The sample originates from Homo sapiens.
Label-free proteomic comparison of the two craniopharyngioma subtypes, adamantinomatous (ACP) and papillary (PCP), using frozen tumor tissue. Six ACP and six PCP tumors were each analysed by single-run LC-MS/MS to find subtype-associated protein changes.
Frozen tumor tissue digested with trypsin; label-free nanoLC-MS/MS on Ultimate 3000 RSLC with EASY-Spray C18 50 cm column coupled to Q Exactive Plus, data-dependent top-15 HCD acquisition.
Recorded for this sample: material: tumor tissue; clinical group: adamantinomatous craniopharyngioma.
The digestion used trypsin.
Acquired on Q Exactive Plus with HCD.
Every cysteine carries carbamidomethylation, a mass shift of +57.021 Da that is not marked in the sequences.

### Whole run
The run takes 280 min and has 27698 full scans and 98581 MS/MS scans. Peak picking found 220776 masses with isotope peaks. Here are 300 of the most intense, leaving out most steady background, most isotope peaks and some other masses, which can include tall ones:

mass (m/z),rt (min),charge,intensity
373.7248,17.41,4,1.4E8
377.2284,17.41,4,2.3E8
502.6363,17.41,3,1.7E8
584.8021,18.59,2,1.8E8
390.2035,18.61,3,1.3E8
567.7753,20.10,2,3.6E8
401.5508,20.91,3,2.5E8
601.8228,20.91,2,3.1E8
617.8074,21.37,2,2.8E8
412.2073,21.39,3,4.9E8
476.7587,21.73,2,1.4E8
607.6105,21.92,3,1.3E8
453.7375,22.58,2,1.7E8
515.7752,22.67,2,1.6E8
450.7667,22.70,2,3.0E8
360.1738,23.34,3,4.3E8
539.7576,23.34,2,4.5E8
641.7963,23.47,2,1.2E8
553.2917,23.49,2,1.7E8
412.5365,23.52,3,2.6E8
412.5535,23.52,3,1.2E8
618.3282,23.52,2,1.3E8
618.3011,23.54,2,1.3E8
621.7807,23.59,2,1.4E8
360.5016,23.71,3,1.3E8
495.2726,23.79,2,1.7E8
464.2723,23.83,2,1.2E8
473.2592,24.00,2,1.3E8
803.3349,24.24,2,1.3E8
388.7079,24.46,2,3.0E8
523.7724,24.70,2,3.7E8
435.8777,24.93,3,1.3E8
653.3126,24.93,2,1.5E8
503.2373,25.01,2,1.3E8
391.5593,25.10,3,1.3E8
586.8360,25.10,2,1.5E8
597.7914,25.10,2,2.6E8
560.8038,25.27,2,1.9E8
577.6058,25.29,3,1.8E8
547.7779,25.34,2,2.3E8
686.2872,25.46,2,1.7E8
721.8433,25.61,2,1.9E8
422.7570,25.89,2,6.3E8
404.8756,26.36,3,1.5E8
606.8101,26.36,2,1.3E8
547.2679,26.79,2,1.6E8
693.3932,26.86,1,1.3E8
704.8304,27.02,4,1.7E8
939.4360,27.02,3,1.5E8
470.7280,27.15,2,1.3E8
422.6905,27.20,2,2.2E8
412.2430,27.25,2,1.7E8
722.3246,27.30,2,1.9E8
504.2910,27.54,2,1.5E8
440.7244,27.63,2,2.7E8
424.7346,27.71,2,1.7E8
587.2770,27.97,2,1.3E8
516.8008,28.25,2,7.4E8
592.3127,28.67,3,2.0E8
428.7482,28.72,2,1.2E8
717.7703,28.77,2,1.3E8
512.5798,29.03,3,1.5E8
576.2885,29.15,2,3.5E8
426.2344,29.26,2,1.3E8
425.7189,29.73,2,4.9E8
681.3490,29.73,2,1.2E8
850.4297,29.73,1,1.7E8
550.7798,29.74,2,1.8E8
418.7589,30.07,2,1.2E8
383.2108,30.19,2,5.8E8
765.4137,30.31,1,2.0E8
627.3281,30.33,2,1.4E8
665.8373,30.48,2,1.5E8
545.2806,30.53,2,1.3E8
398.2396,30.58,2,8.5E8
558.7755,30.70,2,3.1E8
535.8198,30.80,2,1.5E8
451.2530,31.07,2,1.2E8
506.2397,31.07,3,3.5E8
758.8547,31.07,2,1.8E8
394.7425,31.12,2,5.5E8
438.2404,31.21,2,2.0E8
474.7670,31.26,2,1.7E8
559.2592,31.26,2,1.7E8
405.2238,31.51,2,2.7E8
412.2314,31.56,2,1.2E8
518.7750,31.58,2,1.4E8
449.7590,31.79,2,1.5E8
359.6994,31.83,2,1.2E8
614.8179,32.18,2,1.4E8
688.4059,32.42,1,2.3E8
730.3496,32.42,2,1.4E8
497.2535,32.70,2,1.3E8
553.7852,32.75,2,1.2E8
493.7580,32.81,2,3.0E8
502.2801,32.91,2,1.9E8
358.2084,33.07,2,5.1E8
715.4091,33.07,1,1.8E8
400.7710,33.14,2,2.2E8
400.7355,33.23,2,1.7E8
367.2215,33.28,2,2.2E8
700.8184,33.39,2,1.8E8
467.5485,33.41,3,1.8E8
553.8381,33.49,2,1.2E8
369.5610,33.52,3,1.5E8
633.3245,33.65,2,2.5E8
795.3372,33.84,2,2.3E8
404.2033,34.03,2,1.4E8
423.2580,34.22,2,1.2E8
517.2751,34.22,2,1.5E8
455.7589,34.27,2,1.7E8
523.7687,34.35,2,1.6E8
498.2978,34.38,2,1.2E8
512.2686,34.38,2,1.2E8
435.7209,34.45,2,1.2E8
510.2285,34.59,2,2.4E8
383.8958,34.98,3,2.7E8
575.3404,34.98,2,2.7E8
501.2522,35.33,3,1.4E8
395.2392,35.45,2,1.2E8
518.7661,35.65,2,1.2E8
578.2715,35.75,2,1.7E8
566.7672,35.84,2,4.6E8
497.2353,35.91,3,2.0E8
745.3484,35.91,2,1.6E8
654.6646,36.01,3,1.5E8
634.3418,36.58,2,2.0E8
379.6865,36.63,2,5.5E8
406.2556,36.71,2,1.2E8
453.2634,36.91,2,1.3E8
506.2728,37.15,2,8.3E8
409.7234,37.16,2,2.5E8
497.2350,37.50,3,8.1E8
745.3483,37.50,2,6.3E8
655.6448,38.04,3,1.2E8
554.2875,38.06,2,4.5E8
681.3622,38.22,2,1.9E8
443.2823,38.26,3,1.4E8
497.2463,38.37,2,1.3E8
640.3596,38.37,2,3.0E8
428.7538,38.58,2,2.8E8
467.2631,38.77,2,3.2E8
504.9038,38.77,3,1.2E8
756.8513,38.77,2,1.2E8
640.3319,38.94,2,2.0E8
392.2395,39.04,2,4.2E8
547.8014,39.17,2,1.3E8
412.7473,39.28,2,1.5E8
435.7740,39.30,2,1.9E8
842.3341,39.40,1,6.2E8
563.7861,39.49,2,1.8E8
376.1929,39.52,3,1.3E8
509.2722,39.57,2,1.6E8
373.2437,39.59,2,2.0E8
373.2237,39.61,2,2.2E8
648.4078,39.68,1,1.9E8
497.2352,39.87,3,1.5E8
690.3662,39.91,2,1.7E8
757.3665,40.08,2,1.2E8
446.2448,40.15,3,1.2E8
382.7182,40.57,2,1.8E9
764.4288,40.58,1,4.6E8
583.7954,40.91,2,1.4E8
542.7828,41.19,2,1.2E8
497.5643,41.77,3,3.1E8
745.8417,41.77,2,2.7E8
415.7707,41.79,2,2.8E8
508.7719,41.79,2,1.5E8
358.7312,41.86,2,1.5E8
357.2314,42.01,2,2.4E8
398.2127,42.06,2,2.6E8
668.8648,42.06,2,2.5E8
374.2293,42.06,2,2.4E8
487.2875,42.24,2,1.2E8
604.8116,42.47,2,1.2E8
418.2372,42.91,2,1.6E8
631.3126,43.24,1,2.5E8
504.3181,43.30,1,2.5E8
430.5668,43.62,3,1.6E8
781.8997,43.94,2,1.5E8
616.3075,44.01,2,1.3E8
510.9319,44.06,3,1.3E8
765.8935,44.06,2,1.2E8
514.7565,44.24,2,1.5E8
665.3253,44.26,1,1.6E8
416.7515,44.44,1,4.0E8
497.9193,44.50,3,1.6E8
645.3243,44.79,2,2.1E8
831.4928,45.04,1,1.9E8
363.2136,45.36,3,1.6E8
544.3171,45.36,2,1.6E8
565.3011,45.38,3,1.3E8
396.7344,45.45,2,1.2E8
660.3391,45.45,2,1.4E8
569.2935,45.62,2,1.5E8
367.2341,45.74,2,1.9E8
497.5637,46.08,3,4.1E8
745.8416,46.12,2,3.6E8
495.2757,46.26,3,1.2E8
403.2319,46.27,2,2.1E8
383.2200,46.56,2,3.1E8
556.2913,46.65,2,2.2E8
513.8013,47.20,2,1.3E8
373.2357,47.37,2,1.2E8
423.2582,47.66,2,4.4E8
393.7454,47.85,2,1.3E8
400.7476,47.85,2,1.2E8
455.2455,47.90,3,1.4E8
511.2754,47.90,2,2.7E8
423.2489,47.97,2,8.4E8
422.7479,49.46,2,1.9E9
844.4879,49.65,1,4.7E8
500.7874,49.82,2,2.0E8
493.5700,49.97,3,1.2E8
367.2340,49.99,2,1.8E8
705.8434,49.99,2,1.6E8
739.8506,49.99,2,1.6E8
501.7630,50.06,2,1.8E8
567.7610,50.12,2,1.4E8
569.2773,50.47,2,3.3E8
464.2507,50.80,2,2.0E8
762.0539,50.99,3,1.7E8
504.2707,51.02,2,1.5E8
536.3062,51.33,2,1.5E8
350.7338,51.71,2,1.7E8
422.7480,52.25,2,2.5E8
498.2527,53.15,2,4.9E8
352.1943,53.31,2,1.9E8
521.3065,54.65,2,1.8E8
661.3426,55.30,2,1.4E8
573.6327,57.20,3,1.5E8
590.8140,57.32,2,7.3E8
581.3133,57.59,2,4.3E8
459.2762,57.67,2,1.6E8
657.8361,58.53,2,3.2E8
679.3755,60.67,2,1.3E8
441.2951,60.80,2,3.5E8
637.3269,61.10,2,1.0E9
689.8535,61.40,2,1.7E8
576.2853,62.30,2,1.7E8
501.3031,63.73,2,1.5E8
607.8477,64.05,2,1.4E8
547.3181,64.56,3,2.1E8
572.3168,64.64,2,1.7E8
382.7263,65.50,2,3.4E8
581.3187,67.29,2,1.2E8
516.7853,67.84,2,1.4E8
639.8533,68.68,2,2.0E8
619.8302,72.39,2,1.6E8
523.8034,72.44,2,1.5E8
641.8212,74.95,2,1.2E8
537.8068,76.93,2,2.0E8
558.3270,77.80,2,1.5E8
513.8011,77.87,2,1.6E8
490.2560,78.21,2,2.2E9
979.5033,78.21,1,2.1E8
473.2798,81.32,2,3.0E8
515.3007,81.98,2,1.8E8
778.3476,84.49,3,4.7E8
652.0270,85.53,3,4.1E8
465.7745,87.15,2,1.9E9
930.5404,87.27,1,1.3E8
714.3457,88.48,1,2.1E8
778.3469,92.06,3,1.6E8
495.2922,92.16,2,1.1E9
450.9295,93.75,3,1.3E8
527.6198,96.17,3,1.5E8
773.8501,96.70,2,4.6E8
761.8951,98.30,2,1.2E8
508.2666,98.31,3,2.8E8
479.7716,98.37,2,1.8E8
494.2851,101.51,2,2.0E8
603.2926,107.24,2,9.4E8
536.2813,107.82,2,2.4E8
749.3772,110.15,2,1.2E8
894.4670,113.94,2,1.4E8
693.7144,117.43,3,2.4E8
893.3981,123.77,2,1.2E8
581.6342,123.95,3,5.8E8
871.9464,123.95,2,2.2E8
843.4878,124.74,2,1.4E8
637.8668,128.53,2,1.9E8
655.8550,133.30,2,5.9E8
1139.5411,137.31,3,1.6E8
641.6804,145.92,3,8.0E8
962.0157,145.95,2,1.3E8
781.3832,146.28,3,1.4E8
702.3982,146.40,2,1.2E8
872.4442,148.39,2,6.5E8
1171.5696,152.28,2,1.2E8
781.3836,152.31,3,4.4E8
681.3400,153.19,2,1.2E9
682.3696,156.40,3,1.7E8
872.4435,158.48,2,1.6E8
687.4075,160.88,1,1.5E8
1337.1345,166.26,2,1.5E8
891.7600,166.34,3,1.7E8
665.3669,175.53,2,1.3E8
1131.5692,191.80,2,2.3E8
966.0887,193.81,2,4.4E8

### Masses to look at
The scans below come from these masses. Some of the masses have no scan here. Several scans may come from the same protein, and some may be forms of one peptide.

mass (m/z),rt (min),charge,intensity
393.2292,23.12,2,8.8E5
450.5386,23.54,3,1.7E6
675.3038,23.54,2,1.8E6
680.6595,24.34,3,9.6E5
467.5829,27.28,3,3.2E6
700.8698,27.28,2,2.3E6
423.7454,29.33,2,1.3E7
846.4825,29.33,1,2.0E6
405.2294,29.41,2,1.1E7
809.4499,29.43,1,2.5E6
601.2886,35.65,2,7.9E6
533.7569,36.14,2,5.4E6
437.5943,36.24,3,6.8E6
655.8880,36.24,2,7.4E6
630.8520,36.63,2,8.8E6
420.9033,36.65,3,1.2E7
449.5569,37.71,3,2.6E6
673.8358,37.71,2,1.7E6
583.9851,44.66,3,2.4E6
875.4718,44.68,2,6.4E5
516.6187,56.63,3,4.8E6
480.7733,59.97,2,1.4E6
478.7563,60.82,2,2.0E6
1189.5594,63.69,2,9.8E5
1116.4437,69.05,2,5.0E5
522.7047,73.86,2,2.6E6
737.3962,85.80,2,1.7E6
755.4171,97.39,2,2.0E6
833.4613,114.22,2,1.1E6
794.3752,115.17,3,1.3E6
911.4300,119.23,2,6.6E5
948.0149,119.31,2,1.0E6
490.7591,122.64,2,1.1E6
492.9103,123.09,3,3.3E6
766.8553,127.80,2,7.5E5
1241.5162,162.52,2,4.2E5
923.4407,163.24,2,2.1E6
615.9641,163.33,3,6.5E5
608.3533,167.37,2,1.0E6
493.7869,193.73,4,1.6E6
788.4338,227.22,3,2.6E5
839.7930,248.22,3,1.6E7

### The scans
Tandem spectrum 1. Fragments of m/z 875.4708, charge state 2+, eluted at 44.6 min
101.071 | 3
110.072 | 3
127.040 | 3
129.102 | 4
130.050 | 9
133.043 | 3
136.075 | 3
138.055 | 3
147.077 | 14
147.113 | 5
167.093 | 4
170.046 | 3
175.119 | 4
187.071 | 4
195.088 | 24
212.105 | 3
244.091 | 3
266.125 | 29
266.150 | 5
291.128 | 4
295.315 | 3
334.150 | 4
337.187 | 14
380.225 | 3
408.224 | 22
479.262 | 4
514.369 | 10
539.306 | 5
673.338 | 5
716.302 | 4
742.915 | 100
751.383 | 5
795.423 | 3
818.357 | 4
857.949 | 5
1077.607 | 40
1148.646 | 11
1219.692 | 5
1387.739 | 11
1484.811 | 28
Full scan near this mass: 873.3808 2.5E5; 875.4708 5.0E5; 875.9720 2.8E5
Likeliest peptide: GHAPPAAAPGPAPLSSPVR - high
Annotation: 110.072 = imm. H | 167.093 = a2 | 175.119 = y1 | 195.088 = b2 | 266.125 = b3 | 266.150 = int. APP | 337.187 = int. APPA | 408.224 = int. PPAAA | 539.306 = y11^2 | 673.338 = b8 | 742.915 = y16^2 | 1077.607 = y11 | 1148.646 = y12 | 1484.811 = y16

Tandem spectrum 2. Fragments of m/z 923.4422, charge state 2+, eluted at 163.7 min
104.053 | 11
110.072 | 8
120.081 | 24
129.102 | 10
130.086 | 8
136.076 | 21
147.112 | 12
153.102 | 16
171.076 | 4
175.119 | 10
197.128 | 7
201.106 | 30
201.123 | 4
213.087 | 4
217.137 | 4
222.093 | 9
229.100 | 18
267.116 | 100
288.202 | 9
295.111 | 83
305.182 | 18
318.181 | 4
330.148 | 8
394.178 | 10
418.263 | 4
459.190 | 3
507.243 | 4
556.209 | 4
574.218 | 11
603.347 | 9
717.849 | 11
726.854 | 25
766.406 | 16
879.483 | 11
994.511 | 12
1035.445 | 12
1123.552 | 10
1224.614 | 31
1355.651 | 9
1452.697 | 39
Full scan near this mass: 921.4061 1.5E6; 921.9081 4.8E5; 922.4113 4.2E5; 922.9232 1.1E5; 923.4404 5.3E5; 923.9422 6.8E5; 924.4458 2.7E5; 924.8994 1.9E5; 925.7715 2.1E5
Likeliest peptide: MYVPMTEDIYNAISAK - very high
Annotation: 104.053 = imm. M | 129.102 = y1-H2O | 130.086 = y1-NH3 | 136.076 = imm. Y | 147.112 = y1 | 197.128 = int. VP | 201.106 = int. PM-CO | 201.123 = y2-NH3 | 229.100 = int. PM | 267.116 = a2 | 295.111 = b2 | 305.182 = y3 | 330.148 = int. PMT | 394.178 = b3 | 418.263 = y4 | 459.190 = int. PMTE | 574.218 = int. PMTED | 603.347 = y6 | 717.849 = y13-H2O^2 | 726.854 = y13^2 | 766.406 = y7 | 879.483 = y8 | 994.511 = y9 | 1123.552 = y10 | 1224.614 = y11 | 1355.651 = y12 | 1452.697 = y13

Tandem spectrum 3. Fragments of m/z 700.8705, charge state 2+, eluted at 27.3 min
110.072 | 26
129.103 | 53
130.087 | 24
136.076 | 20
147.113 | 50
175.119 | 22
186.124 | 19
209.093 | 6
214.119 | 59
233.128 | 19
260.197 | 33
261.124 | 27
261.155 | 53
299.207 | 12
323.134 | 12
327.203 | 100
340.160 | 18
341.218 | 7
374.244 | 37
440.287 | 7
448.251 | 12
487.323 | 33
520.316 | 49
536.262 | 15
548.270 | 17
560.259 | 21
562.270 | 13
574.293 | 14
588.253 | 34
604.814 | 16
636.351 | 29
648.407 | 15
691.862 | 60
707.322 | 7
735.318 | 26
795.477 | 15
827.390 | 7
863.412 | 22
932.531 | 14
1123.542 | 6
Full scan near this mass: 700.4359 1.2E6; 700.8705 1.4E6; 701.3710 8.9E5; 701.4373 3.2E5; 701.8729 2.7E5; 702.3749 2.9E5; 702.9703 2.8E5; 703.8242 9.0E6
Likeliest peptide: EPNQHFKPYLK - very high
Annotation: 110.072 = imm. H | 129.103 = y1-H2O | 130.087 = y1-NH3 | 136.076 = imm. Y | 147.113 = y1 | 209.093 = b2-H2O | 233.128 = int. PY-CO | 260.197 = y2 | 261.124 = int. PY | 323.134 = b3-H2O | 340.160 = int. PNQ | 520.316 = y4 | 562.270 = b9-H2O^2 | 588.253 = b5-H2O | 636.351 = y10^2 | 648.407 = y5 | 691.862 = p-H2O^2 | 735.318 = b6-H2O | 795.477 = y6 | 863.412 = b7-H2O | 932.531 = y7 | 1123.542 = b9-H2O

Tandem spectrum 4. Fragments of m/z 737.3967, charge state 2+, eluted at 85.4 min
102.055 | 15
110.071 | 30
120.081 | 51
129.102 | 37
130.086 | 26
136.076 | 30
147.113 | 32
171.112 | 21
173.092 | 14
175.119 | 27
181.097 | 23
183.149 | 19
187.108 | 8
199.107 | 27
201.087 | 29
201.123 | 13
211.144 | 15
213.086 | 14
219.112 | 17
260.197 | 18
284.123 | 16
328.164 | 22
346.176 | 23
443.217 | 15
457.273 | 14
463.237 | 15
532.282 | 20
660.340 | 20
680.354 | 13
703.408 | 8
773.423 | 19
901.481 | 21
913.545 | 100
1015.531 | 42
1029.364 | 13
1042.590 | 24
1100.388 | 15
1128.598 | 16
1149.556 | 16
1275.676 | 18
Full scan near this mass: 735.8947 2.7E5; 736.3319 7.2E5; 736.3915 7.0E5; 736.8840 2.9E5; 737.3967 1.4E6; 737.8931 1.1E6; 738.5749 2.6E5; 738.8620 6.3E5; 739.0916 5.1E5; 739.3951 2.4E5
Likeliest peptide: PTFLNQLQSGVNR - very high
Annotation: 120.081 = imm. F | 171.112 = a2 | 175.119 = y1 | 181.097 = b2-H2O | 199.107 = b2 | 328.164 = b3-H2O | 346.176 = b3 | 532.282 = y5 | 660.340 = y6 | 680.354 = y12-NH3^2 | 773.423 = y7 | 901.481 = y8 | 1015.531 = y9 | 1128.598 = y10 | 1275.676 = y11

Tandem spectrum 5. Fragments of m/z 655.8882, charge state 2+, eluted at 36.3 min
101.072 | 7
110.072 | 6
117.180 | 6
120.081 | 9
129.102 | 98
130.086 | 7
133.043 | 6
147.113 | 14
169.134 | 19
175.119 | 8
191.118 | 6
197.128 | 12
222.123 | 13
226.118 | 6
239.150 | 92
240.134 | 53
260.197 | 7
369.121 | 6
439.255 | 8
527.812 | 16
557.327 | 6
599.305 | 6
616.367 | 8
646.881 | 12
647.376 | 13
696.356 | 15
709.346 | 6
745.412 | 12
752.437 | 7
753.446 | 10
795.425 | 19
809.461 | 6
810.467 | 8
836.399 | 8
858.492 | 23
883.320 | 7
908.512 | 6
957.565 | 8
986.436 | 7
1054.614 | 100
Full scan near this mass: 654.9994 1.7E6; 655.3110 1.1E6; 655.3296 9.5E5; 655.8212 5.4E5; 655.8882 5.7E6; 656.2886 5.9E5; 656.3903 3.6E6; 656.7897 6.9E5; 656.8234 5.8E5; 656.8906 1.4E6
Likeliest peptide: QKPVLEEQVIK - very high
Annotation: 101.072 = a1 | 129.102 = y1-H2O | 130.086 = y1-NH3 | 147.113 = y1 | 169.134 = int. PV-CO | 197.128 = int. PV | 239.150 = b2-H2O | 240.134 = b2-NH3 | 260.197 = y2 | 439.255 = int. PVLE | 527.812 = y9^2 | 616.367 = y5 | 646.881 = p-H2O^2 | 647.376 = p-NH3^2 | 696.356 = int. PVLEEQ | 745.412 = y6 | 858.492 = y7 | 957.565 = y8 | 1054.614 = y9

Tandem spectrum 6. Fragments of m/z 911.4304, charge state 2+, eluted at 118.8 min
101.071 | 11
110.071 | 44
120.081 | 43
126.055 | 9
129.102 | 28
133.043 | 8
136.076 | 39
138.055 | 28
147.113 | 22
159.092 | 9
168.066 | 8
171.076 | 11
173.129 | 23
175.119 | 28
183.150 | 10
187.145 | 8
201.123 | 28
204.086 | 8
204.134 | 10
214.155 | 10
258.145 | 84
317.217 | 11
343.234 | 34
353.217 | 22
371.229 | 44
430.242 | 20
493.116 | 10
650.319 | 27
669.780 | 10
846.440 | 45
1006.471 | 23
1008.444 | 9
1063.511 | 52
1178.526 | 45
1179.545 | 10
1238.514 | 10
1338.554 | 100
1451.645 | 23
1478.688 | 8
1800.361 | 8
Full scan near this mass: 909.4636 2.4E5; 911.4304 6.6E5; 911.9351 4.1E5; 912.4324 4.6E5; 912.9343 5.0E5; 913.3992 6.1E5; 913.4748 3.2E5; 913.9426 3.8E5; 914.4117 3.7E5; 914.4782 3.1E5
Likeliest peptide: SLGLICDGCPVGYTGPR - high
Annotation: 133.043 = imm. C(cam) | 136.076 = imm. Y | 173.129 = a2 | 175.119 = y1 | 201.123 = b2 | 258.145 = b3 | 343.234 = a4 | 353.217 = b4-H2O | 371.229 = b4 | 430.242 = y4 | 493.116 = int. CDGC | 650.319 = y6 | 669.780 = y12^2 | 846.440 = y8 | 1006.471 = y9 | 1063.511 = y10 | 1178.526 = y11 | 1338.554 = y12 | 1451.645 = y13

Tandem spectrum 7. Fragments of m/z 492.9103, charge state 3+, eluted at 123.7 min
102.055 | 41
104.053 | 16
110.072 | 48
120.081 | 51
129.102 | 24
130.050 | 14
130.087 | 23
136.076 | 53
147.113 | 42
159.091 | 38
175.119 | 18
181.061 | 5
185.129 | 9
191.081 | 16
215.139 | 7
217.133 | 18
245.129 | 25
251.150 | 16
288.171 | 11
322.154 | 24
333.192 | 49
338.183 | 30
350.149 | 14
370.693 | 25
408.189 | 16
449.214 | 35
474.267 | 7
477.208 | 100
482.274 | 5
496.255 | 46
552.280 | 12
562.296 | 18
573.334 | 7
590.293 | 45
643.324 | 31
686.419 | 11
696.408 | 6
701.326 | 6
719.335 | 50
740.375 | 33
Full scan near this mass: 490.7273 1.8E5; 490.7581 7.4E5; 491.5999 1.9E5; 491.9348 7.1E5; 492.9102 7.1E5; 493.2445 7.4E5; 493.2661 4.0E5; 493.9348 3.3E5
Likeliest peptide: EDLHLEPFYWK - very high
Annotation: 102.055 = a1 | 110.072 = imm. H | 120.081 = imm. F | 129.102 = y1-H2O | 130.087 = y1-NH3 | 136.076 = imm. Y | 147.113 = y1 | 159.091 = imm. W | 217.133 = int. PF-CO | 245.129 = int. PF | 251.150 = int. LH | 322.154 = int. YW-CO | 333.192 = y2 | 350.149 = int. YW | 370.693 = y5^2 | 408.189 = int. PFY | 477.208 = b4-H2O | 496.255 = y3 | 590.293 = b5-H2O | 643.324 = y4 | 719.335 = b6-H2O | 740.375 = y5

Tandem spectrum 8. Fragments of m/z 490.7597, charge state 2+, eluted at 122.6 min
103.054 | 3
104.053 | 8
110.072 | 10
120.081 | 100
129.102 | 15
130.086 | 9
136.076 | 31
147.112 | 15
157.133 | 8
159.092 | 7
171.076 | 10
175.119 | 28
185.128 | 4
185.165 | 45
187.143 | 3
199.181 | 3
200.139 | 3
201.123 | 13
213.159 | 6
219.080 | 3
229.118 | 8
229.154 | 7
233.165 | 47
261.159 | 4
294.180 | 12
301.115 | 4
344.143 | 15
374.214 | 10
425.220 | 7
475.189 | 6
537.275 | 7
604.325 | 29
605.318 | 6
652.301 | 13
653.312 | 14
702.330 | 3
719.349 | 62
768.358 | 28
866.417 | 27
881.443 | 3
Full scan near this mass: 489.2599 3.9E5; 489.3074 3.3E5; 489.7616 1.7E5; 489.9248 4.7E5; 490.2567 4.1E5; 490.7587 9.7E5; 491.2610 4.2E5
Likeliest peptide: VIDLDMFK - very high
Annotation: 104.053 = imm. M | 120.081 = imm. F | 129.102 = y1-H2O | 130.086 = y1-NH3 | 147.112 = y1 | 185.165 = a2 | 213.159 = b2 | 294.180 = y2 | 344.143 = int. DLD | 425.220 = y3 | 768.358 = y6 | 881.443 = y7

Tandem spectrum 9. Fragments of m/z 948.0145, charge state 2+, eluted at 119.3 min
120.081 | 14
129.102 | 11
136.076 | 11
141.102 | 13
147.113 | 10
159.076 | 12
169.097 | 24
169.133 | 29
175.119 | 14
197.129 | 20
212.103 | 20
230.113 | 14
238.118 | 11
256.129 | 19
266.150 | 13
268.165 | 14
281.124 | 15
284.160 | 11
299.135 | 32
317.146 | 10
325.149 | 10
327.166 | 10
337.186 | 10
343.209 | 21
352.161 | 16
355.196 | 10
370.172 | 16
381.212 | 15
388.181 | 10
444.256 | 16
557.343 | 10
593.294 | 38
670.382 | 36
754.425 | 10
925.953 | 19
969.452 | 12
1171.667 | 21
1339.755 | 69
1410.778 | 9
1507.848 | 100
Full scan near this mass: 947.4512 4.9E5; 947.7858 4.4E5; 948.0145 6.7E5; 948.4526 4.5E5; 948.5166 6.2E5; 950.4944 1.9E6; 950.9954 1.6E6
Likeliest peptide: ASASAPAPASATEILLTPAR - very high
Annotation: 141.102 = int. AP-CO | 159.076 = b2 | 169.097 = int. AP | 175.119 = y1 | 212.103 = b3-H2O | 230.113 = b3 | 238.118 = int. SAP-H2O | 256.129 = int. SAP | 266.150 = int. PAP | 299.135 = b4-H2O | 317.146 = b4 | 327.166 = int. ASAP | 337.186 = int. APAP | 343.209 = y3 | 370.172 = b5-H2O | 388.181 = b5 | 444.256 = y4 | 557.343 = y5 | 670.382 = y13^2 | 754.425 = y15^2 | 1171.667 = y11 | 1339.755 = y13 | 1507.848 = y15

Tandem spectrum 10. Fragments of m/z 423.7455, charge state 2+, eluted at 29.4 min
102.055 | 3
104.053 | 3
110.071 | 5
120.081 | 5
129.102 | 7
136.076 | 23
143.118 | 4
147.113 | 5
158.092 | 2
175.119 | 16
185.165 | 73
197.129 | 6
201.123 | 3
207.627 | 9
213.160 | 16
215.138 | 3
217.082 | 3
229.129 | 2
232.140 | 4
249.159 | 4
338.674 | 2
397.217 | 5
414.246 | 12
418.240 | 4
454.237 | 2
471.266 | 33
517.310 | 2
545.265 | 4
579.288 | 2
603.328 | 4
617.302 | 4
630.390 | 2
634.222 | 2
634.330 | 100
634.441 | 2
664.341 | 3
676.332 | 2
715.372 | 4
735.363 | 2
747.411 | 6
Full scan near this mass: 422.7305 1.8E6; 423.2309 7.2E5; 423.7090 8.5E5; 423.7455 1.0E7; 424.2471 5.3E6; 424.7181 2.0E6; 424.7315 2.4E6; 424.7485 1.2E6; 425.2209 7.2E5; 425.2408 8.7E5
Likeliest peptide: VIYGPAAR - very high
Annotation: 136.076 = imm. Y | 158.092 = y1-NH3 | 175.119 = y1 | 185.165 = a2 | 207.627 = y4^2 | 213.160 = b2 | 229.129 = y2-NH3 | 397.217 = y4-NH3 | 414.246 = y4 | 454.237 = y5-NH3 | 471.266 = y5 | 617.302 = y6-NH3 | 634.330 = y6 | 747.411 = y7

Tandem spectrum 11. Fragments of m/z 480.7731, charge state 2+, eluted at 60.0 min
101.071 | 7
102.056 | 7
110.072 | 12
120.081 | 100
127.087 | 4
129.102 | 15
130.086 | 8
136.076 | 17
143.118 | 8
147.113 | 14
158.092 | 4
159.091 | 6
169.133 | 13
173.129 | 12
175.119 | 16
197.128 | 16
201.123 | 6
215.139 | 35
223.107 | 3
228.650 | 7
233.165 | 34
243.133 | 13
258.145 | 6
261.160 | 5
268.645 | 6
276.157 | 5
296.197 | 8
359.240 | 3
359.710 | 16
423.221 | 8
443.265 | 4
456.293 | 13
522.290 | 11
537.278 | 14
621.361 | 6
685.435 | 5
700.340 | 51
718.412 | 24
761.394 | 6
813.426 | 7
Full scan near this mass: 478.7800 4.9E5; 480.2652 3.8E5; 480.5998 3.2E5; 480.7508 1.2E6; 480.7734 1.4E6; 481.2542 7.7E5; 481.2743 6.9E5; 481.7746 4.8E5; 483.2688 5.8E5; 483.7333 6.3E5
Likeliest peptide: LEPVVFEK - very high
Annotation: 102.056 = imm. E | 120.081 = imm. F | 129.102 = y1-H2O | 130.086 = y1-NH3 | 147.113 = y1 | 169.133 = int. PV-CO | 197.128 = int. PV | 215.139 = a2 | 243.133 = b2 | 258.145 = y2-H2O | 276.157 = y2 | 296.197 = int. PVV | 359.710 = y6^2 | 423.221 = y3 | 443.265 = int. PVVF | 522.290 = y4 | 621.361 = y5 | 718.412 = y6

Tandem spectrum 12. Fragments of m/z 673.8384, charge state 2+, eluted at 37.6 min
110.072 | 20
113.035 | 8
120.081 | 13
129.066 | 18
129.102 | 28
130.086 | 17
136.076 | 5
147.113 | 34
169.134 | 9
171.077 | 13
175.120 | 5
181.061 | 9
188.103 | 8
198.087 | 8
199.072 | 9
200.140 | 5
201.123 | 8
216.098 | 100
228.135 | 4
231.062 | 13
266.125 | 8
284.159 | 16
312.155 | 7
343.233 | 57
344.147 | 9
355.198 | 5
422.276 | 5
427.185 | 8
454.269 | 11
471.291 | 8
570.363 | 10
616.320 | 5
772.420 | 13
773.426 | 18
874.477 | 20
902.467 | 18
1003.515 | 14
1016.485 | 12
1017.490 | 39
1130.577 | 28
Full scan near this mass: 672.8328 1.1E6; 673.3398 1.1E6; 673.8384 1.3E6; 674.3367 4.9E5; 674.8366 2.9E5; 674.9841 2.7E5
Likeliest peptide: DDIESLHDKFK - high
Annotation: 110.072 = imm. H | 120.081 = imm. F | 129.102 = y1-H2O | 130.086 = y1-NH3 | 147.113 = y1 | 231.062 = b2 | 344.147 = b3 | 422.276 = y3 | 616.320 = y10^2 | 874.477 = y7 | 1003.515 = y8

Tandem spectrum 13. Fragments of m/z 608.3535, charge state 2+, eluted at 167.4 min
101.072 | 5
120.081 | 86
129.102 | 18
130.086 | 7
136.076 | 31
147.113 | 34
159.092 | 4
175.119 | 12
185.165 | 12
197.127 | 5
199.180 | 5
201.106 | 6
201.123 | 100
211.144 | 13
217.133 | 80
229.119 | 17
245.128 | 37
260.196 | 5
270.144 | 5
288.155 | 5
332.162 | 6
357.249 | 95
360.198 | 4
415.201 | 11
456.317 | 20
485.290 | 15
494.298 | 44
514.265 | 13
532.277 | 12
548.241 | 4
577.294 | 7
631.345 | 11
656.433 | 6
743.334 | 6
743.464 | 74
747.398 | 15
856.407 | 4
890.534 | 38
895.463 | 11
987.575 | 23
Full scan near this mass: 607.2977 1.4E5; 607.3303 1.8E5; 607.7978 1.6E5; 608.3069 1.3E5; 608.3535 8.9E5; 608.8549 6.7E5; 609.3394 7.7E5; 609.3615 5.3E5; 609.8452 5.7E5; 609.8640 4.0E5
Likeliest peptide: DLPFSTVVPLK - very high
Annotation: 120.081 = imm. F | 129.102 = y1-H2O | 130.086 = y1-NH3 | 147.113 = y1 | 197.127 = int. VP | 201.123 = a2 | 211.144 = int. LP | 217.133 = int. PF-CO | 229.119 = b2 | 245.128 = int. PF | 260.196 = y2 | 270.144 = int. STV-H2O | 288.155 = int. STV | 332.162 = int. PFS | 357.249 = y3 | 456.317 = y4 | 485.290 = y9-H2O^2 | 494.298 = y9^2 | 532.277 = int. PFSTV | 631.345 = int. PFSTVV | 656.433 = y6 | 743.464 = y7 | 890.534 = y8

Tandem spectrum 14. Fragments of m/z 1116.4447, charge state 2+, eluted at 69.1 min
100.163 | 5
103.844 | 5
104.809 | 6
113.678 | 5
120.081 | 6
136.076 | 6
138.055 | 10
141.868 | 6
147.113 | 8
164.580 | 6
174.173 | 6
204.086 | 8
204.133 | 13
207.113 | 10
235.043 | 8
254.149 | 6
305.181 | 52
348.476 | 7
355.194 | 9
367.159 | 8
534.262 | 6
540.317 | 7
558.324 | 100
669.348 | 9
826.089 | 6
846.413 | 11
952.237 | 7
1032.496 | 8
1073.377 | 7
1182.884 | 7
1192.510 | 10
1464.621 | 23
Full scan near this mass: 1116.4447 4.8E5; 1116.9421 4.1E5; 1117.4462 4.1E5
Likeliest peptide: SFDCEESGQCWCQPGVTGK - high
Annotation: 120.081 = imm. F | 147.113 = y1 | 204.133 = y2 | 207.113 = a2 | 254.149 = int. PGV | 305.181 = y3 | 355.194 = int. PGVT | 540.317 = y6-H2O | 558.324 = y6 | 669.348 = y7-NH3 | 846.413 = y8 | 1032.496 = y9 | 1192.510 = y10 | 1464.621 = y13

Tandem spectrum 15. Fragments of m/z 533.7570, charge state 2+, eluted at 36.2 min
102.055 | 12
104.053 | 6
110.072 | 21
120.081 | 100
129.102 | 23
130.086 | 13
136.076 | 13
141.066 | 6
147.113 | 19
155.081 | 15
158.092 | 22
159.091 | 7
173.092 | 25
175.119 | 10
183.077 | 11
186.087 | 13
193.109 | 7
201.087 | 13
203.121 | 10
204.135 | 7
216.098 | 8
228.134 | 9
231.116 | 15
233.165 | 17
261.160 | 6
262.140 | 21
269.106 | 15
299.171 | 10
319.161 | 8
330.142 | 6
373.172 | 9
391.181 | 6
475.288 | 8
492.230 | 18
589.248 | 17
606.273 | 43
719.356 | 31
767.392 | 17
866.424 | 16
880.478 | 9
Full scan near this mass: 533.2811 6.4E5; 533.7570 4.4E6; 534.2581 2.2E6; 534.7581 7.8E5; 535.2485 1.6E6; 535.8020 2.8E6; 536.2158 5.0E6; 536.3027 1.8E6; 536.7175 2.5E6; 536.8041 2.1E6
Likeliest peptide: EAFLNTEDK - very high
Annotation: 102.055 = a1 | 120.081 = imm. F | 129.102 = y1-H2O | 130.086 = y1-NH3 | 147.113 = y1 | 173.092 = a2 | 183.077 = b2-H2O | 201.087 = b2 | 216.098 = int. NT | 228.134 = int. LN | 233.165 = int. FL-CO | 261.160 = int. FL | 262.140 = y2 | 330.142 = b3-H2O | 373.172 = y3-H2O | 391.181 = y3 | 492.230 = y4 | 589.248 = y5-NH3 | 606.273 = y5 | 719.356 = y6 | 866.424 = y7

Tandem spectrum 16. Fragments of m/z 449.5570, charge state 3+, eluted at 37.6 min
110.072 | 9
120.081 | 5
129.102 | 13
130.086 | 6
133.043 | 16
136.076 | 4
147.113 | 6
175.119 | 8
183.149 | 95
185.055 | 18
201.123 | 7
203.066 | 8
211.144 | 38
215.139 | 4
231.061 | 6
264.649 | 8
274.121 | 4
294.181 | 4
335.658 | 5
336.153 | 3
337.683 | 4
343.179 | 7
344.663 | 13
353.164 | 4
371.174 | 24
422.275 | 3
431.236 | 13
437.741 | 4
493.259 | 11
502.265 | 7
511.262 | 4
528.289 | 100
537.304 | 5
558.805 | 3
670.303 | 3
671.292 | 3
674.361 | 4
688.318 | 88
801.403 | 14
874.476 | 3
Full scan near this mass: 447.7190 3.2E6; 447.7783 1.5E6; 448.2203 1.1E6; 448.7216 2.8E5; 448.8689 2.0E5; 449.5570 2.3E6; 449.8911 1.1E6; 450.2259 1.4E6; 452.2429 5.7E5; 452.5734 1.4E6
Same neutral mass as scan 12, at another charge and at about the same time. Recurring here: that scan's b2, y1, y3 and y7.
Likeliest peptide: DDIESLHDKFK - very high
Annotation: 110.072 = imm. H | 120.081 = imm. F | 129.102 = y1-H2O | 130.086 = y1-NH3 | 147.113 = y1 | 203.066 = a2 | 231.061 = b2 | 294.181 = y2 | 337.683 = y5^2 | 422.275 = y3 | 437.741 = y7^2 | 493.259 = y8-H2O^2 | 502.265 = y8^2 | 537.304 = y4 | 558.805 = y9^2 | 674.361 = y5 | 874.476 = y7

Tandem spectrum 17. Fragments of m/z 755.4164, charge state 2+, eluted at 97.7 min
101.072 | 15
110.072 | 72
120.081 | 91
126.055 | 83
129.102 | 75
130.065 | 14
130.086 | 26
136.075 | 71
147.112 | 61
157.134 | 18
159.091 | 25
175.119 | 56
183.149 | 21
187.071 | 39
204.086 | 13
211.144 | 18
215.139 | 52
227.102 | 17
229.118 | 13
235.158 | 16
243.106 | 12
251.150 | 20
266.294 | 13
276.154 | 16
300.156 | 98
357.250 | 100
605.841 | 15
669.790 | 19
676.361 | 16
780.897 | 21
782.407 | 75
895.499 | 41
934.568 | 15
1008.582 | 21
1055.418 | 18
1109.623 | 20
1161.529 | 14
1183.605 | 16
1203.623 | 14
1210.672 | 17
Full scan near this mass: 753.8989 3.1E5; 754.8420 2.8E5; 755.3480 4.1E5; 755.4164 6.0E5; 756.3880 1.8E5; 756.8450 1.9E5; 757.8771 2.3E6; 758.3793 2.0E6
Likeliest peptide: GELTTLIHQLQEK - very high
Annotation: 101.072 = imm. Q | 110.072 = imm. H | 129.102 = y1-H2O | 130.086 = y1-NH3 | 147.112 = y1 | 187.071 = b2 | 276.154 = y2 | 300.156 = b3 | 605.841 = y10^2 | 782.407 = y6 | 895.499 = y7 | 1008.582 = y8 | 1109.623 = y9 | 1210.672 = y10

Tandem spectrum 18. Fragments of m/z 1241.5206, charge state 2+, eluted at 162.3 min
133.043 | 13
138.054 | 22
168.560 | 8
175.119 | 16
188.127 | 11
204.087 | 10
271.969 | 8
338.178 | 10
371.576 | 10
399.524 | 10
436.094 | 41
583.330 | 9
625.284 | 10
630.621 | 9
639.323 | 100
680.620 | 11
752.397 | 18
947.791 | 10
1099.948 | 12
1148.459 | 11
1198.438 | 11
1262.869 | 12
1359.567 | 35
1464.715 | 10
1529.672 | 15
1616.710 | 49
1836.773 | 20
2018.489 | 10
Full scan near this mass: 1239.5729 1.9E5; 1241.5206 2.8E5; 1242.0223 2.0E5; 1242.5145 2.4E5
Likeliest peptide: CDCPLGYSGLSCEACLPGFYR - high
Annotation: 133.043 = a1 | 175.119 = y1 | 338.178 = y2 | 436.094 = b3 | 639.323 = y5 | 752.397 = y6 | 1359.567 = y11 | 1529.672 = y13 | 1616.710 = y14 | 1836.773 = y16

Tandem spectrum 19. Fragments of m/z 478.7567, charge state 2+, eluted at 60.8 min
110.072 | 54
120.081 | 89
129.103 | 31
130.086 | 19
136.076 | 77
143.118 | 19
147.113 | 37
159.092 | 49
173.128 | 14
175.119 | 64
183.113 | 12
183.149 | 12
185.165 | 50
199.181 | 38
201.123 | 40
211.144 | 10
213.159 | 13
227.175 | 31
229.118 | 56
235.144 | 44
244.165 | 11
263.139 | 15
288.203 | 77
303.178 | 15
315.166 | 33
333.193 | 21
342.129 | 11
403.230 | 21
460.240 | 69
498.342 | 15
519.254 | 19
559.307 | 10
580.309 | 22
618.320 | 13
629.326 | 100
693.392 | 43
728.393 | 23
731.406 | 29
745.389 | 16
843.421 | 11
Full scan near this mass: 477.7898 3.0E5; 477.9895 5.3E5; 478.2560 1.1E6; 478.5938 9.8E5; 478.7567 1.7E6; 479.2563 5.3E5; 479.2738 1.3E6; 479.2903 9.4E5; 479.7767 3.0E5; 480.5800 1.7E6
Likeliest peptide: LDVPEDLR - very high
Annotation: 175.119 = y1 | 201.123 = a2 | 229.118 = b2 | 288.203 = y2 | 315.166 = y5^2 | 342.129 = int. PED | 403.230 = y3 | 629.326 = y5 | 728.393 = y6 | 843.421 = y7

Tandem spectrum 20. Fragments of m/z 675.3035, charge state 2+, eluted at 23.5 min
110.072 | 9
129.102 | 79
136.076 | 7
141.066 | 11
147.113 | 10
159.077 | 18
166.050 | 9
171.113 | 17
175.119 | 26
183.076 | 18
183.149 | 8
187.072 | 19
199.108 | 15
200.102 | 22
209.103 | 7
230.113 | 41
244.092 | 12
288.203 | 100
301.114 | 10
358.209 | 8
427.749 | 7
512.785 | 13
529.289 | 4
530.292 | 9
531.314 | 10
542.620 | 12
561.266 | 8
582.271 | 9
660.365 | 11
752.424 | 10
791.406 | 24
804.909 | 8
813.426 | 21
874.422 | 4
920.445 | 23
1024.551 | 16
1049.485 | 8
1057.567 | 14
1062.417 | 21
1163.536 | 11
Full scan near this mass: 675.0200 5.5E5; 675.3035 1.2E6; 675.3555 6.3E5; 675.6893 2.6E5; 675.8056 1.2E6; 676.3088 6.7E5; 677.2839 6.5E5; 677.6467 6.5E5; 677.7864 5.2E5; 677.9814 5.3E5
Likeliest peptide: GENEEMEKDLR - very high
Annotation: 159.077 = a2 | 175.119 = y1 | 187.072 = b2 | 244.092 = int. EN | 288.203 = y2 | 301.114 = b3 | 582.271 = y9^2 | 660.365 = y5 | 791.406 = y6 | 920.445 = y7 | 1049.485 = y8 | 1163.536 = y9

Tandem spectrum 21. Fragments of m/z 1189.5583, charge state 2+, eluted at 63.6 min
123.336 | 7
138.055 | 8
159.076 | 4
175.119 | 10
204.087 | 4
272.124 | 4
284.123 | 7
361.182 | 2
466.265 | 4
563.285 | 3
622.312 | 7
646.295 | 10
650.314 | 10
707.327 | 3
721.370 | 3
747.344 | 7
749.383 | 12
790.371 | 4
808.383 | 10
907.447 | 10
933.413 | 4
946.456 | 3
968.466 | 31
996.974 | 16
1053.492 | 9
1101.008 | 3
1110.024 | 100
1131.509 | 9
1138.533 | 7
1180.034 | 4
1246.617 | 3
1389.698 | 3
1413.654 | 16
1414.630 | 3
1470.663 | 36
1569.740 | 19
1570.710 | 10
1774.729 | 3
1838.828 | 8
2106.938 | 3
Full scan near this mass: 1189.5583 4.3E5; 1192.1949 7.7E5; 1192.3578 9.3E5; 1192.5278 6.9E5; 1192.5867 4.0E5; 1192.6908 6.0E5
Likeliest peptide: none found

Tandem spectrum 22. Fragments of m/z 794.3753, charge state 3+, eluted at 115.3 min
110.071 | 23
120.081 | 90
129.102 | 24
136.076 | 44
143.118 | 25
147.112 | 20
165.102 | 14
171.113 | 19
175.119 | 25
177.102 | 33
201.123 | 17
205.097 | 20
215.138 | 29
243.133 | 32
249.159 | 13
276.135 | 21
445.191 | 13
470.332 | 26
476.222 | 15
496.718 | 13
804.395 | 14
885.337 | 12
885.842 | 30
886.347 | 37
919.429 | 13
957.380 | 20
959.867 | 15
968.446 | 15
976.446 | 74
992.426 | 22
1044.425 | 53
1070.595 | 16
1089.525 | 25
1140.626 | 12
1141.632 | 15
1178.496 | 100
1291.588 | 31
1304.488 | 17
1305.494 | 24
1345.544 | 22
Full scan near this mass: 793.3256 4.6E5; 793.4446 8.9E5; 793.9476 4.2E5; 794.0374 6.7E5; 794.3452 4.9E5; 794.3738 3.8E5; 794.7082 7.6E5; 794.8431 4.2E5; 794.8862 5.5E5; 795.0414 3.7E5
Likeliest peptide: unidentified

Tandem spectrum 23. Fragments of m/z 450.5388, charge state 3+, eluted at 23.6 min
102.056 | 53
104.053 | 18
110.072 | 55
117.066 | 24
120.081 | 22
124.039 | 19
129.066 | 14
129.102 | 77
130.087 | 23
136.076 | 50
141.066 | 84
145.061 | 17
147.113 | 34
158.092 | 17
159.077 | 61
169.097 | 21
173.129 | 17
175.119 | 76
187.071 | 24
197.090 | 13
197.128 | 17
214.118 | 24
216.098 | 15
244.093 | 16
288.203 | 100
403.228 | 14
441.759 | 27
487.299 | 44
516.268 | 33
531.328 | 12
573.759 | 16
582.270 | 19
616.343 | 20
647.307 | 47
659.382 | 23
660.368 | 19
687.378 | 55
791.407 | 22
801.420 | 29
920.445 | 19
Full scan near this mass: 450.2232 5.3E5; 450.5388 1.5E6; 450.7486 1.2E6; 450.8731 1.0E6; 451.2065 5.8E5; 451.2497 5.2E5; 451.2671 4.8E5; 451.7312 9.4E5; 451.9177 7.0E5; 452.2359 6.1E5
The same neutral mass as scan 20, in a different charge state and at about the same time. Recurring here: scan 20's b2, y1, y2, y5, y6, y7 and y9^2.
Likeliest peptide: GENEEMEKDLR - very high
Annotation: 102.056 = imm. E | 104.053 = imm. M | 158.092 = y1-NH3 | 159.077 = a2 | 175.119 = y1 | 187.071 = b2 | 288.203 = y2 | 403.228 = y3 | 531.328 = y4 | 573.759 = y9-NH3^2 | 582.270 = y9^2 | 660.368 = y5 | 791.407 = y6 | 920.445 = y7

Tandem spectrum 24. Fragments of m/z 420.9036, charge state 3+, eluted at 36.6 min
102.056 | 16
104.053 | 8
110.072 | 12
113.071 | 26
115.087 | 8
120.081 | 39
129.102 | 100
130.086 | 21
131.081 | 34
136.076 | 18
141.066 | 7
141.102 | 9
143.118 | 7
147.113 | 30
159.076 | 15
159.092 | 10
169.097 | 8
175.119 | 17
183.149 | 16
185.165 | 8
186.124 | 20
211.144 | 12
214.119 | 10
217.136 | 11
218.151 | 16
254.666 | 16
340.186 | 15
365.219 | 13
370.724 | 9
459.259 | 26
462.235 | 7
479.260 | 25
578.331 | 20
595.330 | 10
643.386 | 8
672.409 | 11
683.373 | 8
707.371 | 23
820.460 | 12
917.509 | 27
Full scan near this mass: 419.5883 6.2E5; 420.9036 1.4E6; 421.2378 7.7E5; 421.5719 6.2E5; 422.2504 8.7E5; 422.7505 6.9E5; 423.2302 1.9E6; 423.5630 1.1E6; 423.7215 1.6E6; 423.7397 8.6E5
Likeliest peptide: GTGKPLEVNFAK - very high
Annotation: 102.056 = imm. E | 120.081 = imm. F | 129.102 = y1-H2O | 130.086 = y1-NH3 | 131.081 = a2 | 141.066 = b2-H2O | 147.113 = y1 | 159.076 = b2 | 183.149 = int. PL-CO | 186.124 = int. GK | 211.144 = int. PL | 214.119 = int. VN | 218.151 = y2 | 340.186 = int. PLE | 365.219 = y3 | 459.259 = y8^2 | 462.235 = y4-NH3 | 479.260 = y4 | 578.331 = y5 | 683.373 = b7 | 707.371 = y6 | 820.460 = y7 | 917.509 = y8

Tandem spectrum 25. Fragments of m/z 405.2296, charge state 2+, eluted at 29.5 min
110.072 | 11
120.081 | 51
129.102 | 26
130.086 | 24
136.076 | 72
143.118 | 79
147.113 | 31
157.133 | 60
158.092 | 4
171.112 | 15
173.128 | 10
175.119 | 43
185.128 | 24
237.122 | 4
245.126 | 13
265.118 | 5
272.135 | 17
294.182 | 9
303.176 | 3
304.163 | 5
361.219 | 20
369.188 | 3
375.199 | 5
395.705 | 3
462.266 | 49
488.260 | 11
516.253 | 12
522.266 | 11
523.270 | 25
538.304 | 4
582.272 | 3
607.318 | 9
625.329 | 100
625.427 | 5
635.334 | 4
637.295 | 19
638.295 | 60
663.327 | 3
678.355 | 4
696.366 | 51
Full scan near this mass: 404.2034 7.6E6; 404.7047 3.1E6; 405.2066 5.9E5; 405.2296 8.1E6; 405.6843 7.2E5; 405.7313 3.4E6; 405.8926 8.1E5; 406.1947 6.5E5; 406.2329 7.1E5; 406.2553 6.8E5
Likeliest peptide: LAYTVSR - very high
Annotation: 136.076 = imm. Y | 157.133 = a2 | 158.092 = y1-NH3 | 175.119 = y1 | 185.128 = b2 | 237.122 = int. YT-CO | 245.126 = y2-NH3 | 265.118 = int. YT | 304.163 = y5-H2O^2 | 361.219 = y3 | 462.266 = y4 | 607.318 = y5-H2O | 625.329 = y5 | 635.334 = b6 | 678.355 = y6-H2O | 696.366 = y6

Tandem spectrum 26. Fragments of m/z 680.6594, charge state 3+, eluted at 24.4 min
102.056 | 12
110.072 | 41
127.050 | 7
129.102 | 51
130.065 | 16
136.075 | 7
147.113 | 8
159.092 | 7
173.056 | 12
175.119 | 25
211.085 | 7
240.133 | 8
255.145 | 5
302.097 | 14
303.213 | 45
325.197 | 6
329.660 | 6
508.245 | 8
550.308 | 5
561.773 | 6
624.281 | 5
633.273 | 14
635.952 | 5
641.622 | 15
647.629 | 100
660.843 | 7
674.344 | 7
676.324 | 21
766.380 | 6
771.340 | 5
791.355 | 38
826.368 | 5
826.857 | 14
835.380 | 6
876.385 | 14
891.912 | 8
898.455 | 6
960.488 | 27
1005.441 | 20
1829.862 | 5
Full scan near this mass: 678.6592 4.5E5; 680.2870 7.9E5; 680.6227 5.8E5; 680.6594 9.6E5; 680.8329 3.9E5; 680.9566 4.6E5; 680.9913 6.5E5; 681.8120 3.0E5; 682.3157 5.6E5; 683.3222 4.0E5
Likeliest peptide: KEIQN[Deamidated]GNLHESDSESVPR - moderate; else KEIQNGN[Deamidated]LHESDSESVPR - very low
The fragments leave the site open.
Annotation, assuming the first: 102.056 = imm. E | 110.072 = imm. H | 175.119 = y1 | 240.133 = b2-H2O | 255.145 = y2-NH3 | 674.344 = y6 | 676.324 = y12-H2O^2 | 771.340 = y14^2 | 826.368 = b15-H2O^2 | 826.857 = b15-NH3^2 | 835.380 = b15^2 | 876.385 = b16-NH3^2 | 891.912 = y16^2 | 898.455 = b8 | 1005.441 = y9

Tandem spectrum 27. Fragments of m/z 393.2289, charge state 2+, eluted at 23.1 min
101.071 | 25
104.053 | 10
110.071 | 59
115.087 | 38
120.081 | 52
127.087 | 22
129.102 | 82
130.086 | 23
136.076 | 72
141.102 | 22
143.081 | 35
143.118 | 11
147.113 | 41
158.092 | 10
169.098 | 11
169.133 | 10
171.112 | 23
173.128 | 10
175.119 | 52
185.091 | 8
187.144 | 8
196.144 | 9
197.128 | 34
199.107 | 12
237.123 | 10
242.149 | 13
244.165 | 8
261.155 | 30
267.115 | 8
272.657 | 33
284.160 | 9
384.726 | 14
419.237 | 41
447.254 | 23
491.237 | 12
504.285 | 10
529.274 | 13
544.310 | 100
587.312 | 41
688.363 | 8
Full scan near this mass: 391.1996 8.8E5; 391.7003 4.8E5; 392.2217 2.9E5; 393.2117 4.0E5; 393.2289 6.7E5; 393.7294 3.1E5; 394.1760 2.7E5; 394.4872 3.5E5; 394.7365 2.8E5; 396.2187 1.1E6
Likeliest peptide: AAVPSVNK - very high
Annotation: 115.087 = a2 | 129.102 = y1-H2O | 130.086 = y1-NH3 | 143.081 = b2 | 147.113 = y1 | 242.149 = b3 | 261.155 = y2 | 272.657 = y5^2 | 284.160 = int. VPS | 447.254 = y4 | 544.310 = y5

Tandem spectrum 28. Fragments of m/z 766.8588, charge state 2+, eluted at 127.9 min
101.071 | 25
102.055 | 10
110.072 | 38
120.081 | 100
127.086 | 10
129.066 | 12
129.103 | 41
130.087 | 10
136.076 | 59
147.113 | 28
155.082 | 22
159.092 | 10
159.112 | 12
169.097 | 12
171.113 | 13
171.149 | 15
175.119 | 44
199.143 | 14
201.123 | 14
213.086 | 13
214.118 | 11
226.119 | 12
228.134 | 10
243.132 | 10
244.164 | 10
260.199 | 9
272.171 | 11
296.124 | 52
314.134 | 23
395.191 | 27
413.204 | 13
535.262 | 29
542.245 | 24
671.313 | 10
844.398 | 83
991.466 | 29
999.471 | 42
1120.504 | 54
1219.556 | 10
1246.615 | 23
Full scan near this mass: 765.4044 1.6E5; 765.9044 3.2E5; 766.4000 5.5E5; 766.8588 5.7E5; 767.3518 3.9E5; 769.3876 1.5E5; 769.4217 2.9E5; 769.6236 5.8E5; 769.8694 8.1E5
Likeliest peptide: DPTVEFPPDLCSR - very high
Annotation: 102.055 = imm. E | 120.081 = imm. F | 175.119 = y1 | 201.123 = int. TV | 213.086 = b2 | 296.124 = b3-H2O | 314.134 = b3 | 395.191 = b4-H2O | 413.204 = b4 | 535.262 = y4 | 542.245 = b5 | 844.398 = y7 | 991.466 = y8 | 1120.504 = y9

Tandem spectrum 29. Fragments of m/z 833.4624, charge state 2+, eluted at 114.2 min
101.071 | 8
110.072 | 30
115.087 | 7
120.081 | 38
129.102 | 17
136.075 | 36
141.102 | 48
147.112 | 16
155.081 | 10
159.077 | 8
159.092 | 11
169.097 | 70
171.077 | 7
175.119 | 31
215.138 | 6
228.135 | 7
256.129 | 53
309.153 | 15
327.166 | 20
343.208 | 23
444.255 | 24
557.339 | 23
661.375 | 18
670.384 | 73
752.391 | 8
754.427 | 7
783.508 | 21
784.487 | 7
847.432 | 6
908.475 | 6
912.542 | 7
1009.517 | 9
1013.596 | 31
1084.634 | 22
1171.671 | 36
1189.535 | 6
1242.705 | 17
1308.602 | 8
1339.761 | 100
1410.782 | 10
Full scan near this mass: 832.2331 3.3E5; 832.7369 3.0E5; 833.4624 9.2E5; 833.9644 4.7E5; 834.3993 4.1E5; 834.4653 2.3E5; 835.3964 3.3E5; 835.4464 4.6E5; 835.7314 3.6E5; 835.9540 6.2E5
Against scan 9, this peptide measures about 229.10 Da lighter. Recurring here: scan 9's y1, y3, y4, y5, y11, y13, y13^2 and y15^2. Moved by the same mass: scan 9's b5 to 159.077 (b2 here).
Likeliest peptide: SAPAPASATEILLTPAR - very high
Annotation: 141.102 = int. AP-CO | 159.077 = b2 | 169.097 = int. AP | 175.119 = y1 | 215.138 = int. LT | 228.135 = a3 | 256.129 = b3 | 309.153 = b4-H2O | 327.166 = b4 | 343.208 = y3 | 444.255 = y4 | 557.339 = y5 | 661.375 = y13-H2O^2 | 670.384 = y13^2 | 754.427 = y15^2 | 783.508 = y7 | 912.542 = y8 | 1013.596 = y9 | 1084.634 = y10 | 1171.671 = y11 | 1242.705 = y12 | 1339.761 = y13 | 1410.782 = y14

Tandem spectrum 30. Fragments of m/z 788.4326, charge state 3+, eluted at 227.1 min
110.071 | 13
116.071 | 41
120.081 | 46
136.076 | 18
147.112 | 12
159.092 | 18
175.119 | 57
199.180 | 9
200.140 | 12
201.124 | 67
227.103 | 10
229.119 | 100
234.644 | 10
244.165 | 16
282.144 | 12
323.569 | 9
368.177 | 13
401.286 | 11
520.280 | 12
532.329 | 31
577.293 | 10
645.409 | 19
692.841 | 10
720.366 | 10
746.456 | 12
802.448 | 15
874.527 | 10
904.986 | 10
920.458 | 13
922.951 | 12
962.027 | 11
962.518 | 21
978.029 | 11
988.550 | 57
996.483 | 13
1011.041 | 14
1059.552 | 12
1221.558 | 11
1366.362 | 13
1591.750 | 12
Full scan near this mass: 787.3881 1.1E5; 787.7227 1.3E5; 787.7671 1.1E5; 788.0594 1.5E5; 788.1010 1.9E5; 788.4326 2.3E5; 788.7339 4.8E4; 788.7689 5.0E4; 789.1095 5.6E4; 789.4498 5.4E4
Likeliest peptide: VELPPPDLGPSSALNQTLMLLR with an M+2 precursor - high
Annotation: 175.119 = y1 | 201.124 = a2 | 229.119 = b2 | 401.286 = y3 | 532.329 = y4 | 577.293 = int. PPPDLG | 645.409 = y5 | 746.456 = y6 | 874.527 = y7 | 904.986 = y17-NH3^2 | 962.027 = y18^2 | 988.550 = y8

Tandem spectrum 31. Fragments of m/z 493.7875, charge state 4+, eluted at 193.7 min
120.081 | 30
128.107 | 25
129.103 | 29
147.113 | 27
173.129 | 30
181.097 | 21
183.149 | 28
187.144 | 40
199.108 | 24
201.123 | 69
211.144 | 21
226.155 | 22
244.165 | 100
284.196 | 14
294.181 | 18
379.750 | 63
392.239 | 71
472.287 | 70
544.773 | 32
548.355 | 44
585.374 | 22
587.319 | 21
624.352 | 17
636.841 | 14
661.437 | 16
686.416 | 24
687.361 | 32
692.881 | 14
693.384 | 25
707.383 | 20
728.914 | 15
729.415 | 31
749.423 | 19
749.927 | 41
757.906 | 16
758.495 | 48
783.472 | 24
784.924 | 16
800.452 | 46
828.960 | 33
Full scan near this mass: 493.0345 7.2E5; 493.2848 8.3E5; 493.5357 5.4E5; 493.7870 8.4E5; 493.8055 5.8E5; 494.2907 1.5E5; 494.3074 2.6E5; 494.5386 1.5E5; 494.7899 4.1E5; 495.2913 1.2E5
Likeliest peptide: unidentified

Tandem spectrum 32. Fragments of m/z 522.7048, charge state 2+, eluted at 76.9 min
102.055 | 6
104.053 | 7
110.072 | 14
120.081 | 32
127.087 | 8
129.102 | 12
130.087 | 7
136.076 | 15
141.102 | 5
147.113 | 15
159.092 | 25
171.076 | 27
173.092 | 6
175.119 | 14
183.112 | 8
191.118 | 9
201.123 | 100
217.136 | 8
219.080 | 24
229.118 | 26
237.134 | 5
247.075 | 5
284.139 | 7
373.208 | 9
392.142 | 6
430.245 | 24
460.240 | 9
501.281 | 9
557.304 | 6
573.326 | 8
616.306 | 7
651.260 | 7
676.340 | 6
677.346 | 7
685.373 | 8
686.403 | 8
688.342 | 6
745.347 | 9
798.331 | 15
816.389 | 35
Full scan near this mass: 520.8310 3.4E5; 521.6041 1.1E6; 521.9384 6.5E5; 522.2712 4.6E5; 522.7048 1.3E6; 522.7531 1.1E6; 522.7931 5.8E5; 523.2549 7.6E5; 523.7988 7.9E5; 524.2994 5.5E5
Likeliest peptide: none found

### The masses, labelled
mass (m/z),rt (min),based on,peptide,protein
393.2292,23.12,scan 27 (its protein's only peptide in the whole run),AAVPSVNK,MANBAL (rests on one peptide)
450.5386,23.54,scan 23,GENEEMEKDLR,LAMA2
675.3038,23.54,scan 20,GENEEMEKDLR,LAMA2
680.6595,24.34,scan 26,KEIQN[Deamidated]GNLHESDSESVPR (uncertain),"KTN1, if the peptide is right"
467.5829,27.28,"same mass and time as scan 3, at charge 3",EPNQHFKPYLK,ENPP1
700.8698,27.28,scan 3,EPNQHFKPYLK,ENPP1
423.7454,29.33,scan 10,VIYGPAAR,ENPP1
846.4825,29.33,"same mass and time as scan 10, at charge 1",VIYGPAAR,ENPP1
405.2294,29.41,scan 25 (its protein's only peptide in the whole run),LAYTVSR,NNAT (rests on one peptide)
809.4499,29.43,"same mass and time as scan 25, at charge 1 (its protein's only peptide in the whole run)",LAYTVSR,NNAT (rests on one peptide)
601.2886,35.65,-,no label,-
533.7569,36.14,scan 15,EAFLNTEDK,SPTAN1
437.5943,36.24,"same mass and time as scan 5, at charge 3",QKPVLEEQVIK,KTN1
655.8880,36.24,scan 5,QKPVLEEQVIK,KTN1
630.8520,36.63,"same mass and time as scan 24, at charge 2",GTGKPLEVNFAK,LAMA2
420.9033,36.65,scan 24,GTGKPLEVNFAK,LAMA2
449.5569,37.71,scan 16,DDIESLHDKFK,DYNC1H1
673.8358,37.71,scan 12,DDIESLHDKFK,DYNC1H1
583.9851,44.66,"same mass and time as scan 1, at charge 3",GHAPPAAAPGPAPLSSPVR,TMEM163
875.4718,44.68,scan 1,GHAPPAAAPGPAPLSSPVR,TMEM163
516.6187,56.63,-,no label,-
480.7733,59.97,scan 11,LEPVVFEK,SMAP2
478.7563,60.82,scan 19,LDVPEDLR,FMR1
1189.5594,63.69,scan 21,no label,-
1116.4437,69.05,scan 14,SFDCEESGQCWCQPGVTGK,LAMA2
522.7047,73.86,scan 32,no label,-
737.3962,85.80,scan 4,PTFLNQLQSGVNR,DYNC1H1
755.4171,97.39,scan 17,GELTTLIHQLQEK,KTN1
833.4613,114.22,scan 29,SAPAPASATEILLTPAR,ITM2C
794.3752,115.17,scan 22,no label,-
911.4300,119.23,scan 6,SLGLICDGCPVGYTGPR,LAMA2
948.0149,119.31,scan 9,ASASAPAPASATEILLTPAR,ITM2C
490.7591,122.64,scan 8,VIDLDMFK,PREPL
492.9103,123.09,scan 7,EDLHLEPFYWK,LAMA2
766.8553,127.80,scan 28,DPTVEFPPDLCSR,DYNC1H1
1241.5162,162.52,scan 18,CDCPLGYSGLSCEACLPGFYR,LAMA2
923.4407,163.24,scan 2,MYVPMTEDIYNAISAK,SLC27A2
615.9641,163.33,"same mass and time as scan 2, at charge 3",MYVPMTEDIYNAISAK,SLC27A2
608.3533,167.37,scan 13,DLPFSTVVPLK,APOH
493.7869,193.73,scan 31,no label,-
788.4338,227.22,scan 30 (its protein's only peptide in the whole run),VELPPPDLGPSSALNQTLMLLR with an M+2 precursor,COG6 (rests on one peptide)
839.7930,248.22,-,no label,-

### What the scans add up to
- Scans 3 and 10: 2 peptides of Ectonucleotide pyrophosphatase/phosphodiesterase family member 1 (ENPP1, P22413). These scans cover residues 449-456 and 482-492 of its 925 residues.
- Scans 4, 12, 16 and 28: 3 peptides of Cytoplasmic dynein 1 heavy chain 1 (DYNC1H1, Q14204). These scans cover residues 239-251, 614-624 and 3683-3695 of its 4646 residues.
- Scans 5 and 17: 2 peptides of Kinectin (KTN1, Q86UP2). These scans cover residues 121-131 and 325-337 of its 1357 residues. Scan 26 may belong here too.
- Scans 6, 7, 14, 18, 20, 23 and 24: 6 peptides of Laminin subunit alpha-2 (LAMA2, P24043). These scans cover residues 827-843, 976-994, 1226-1236, 1380-1400, 1763-1773 and 3096-3107 of its 3122 residues.
- Scans 9 and 29: 2 peptides of Integral membrane protein 2C (ITM2C, Q9NQX7). These scans cover residues 21-40 of its 267 residues.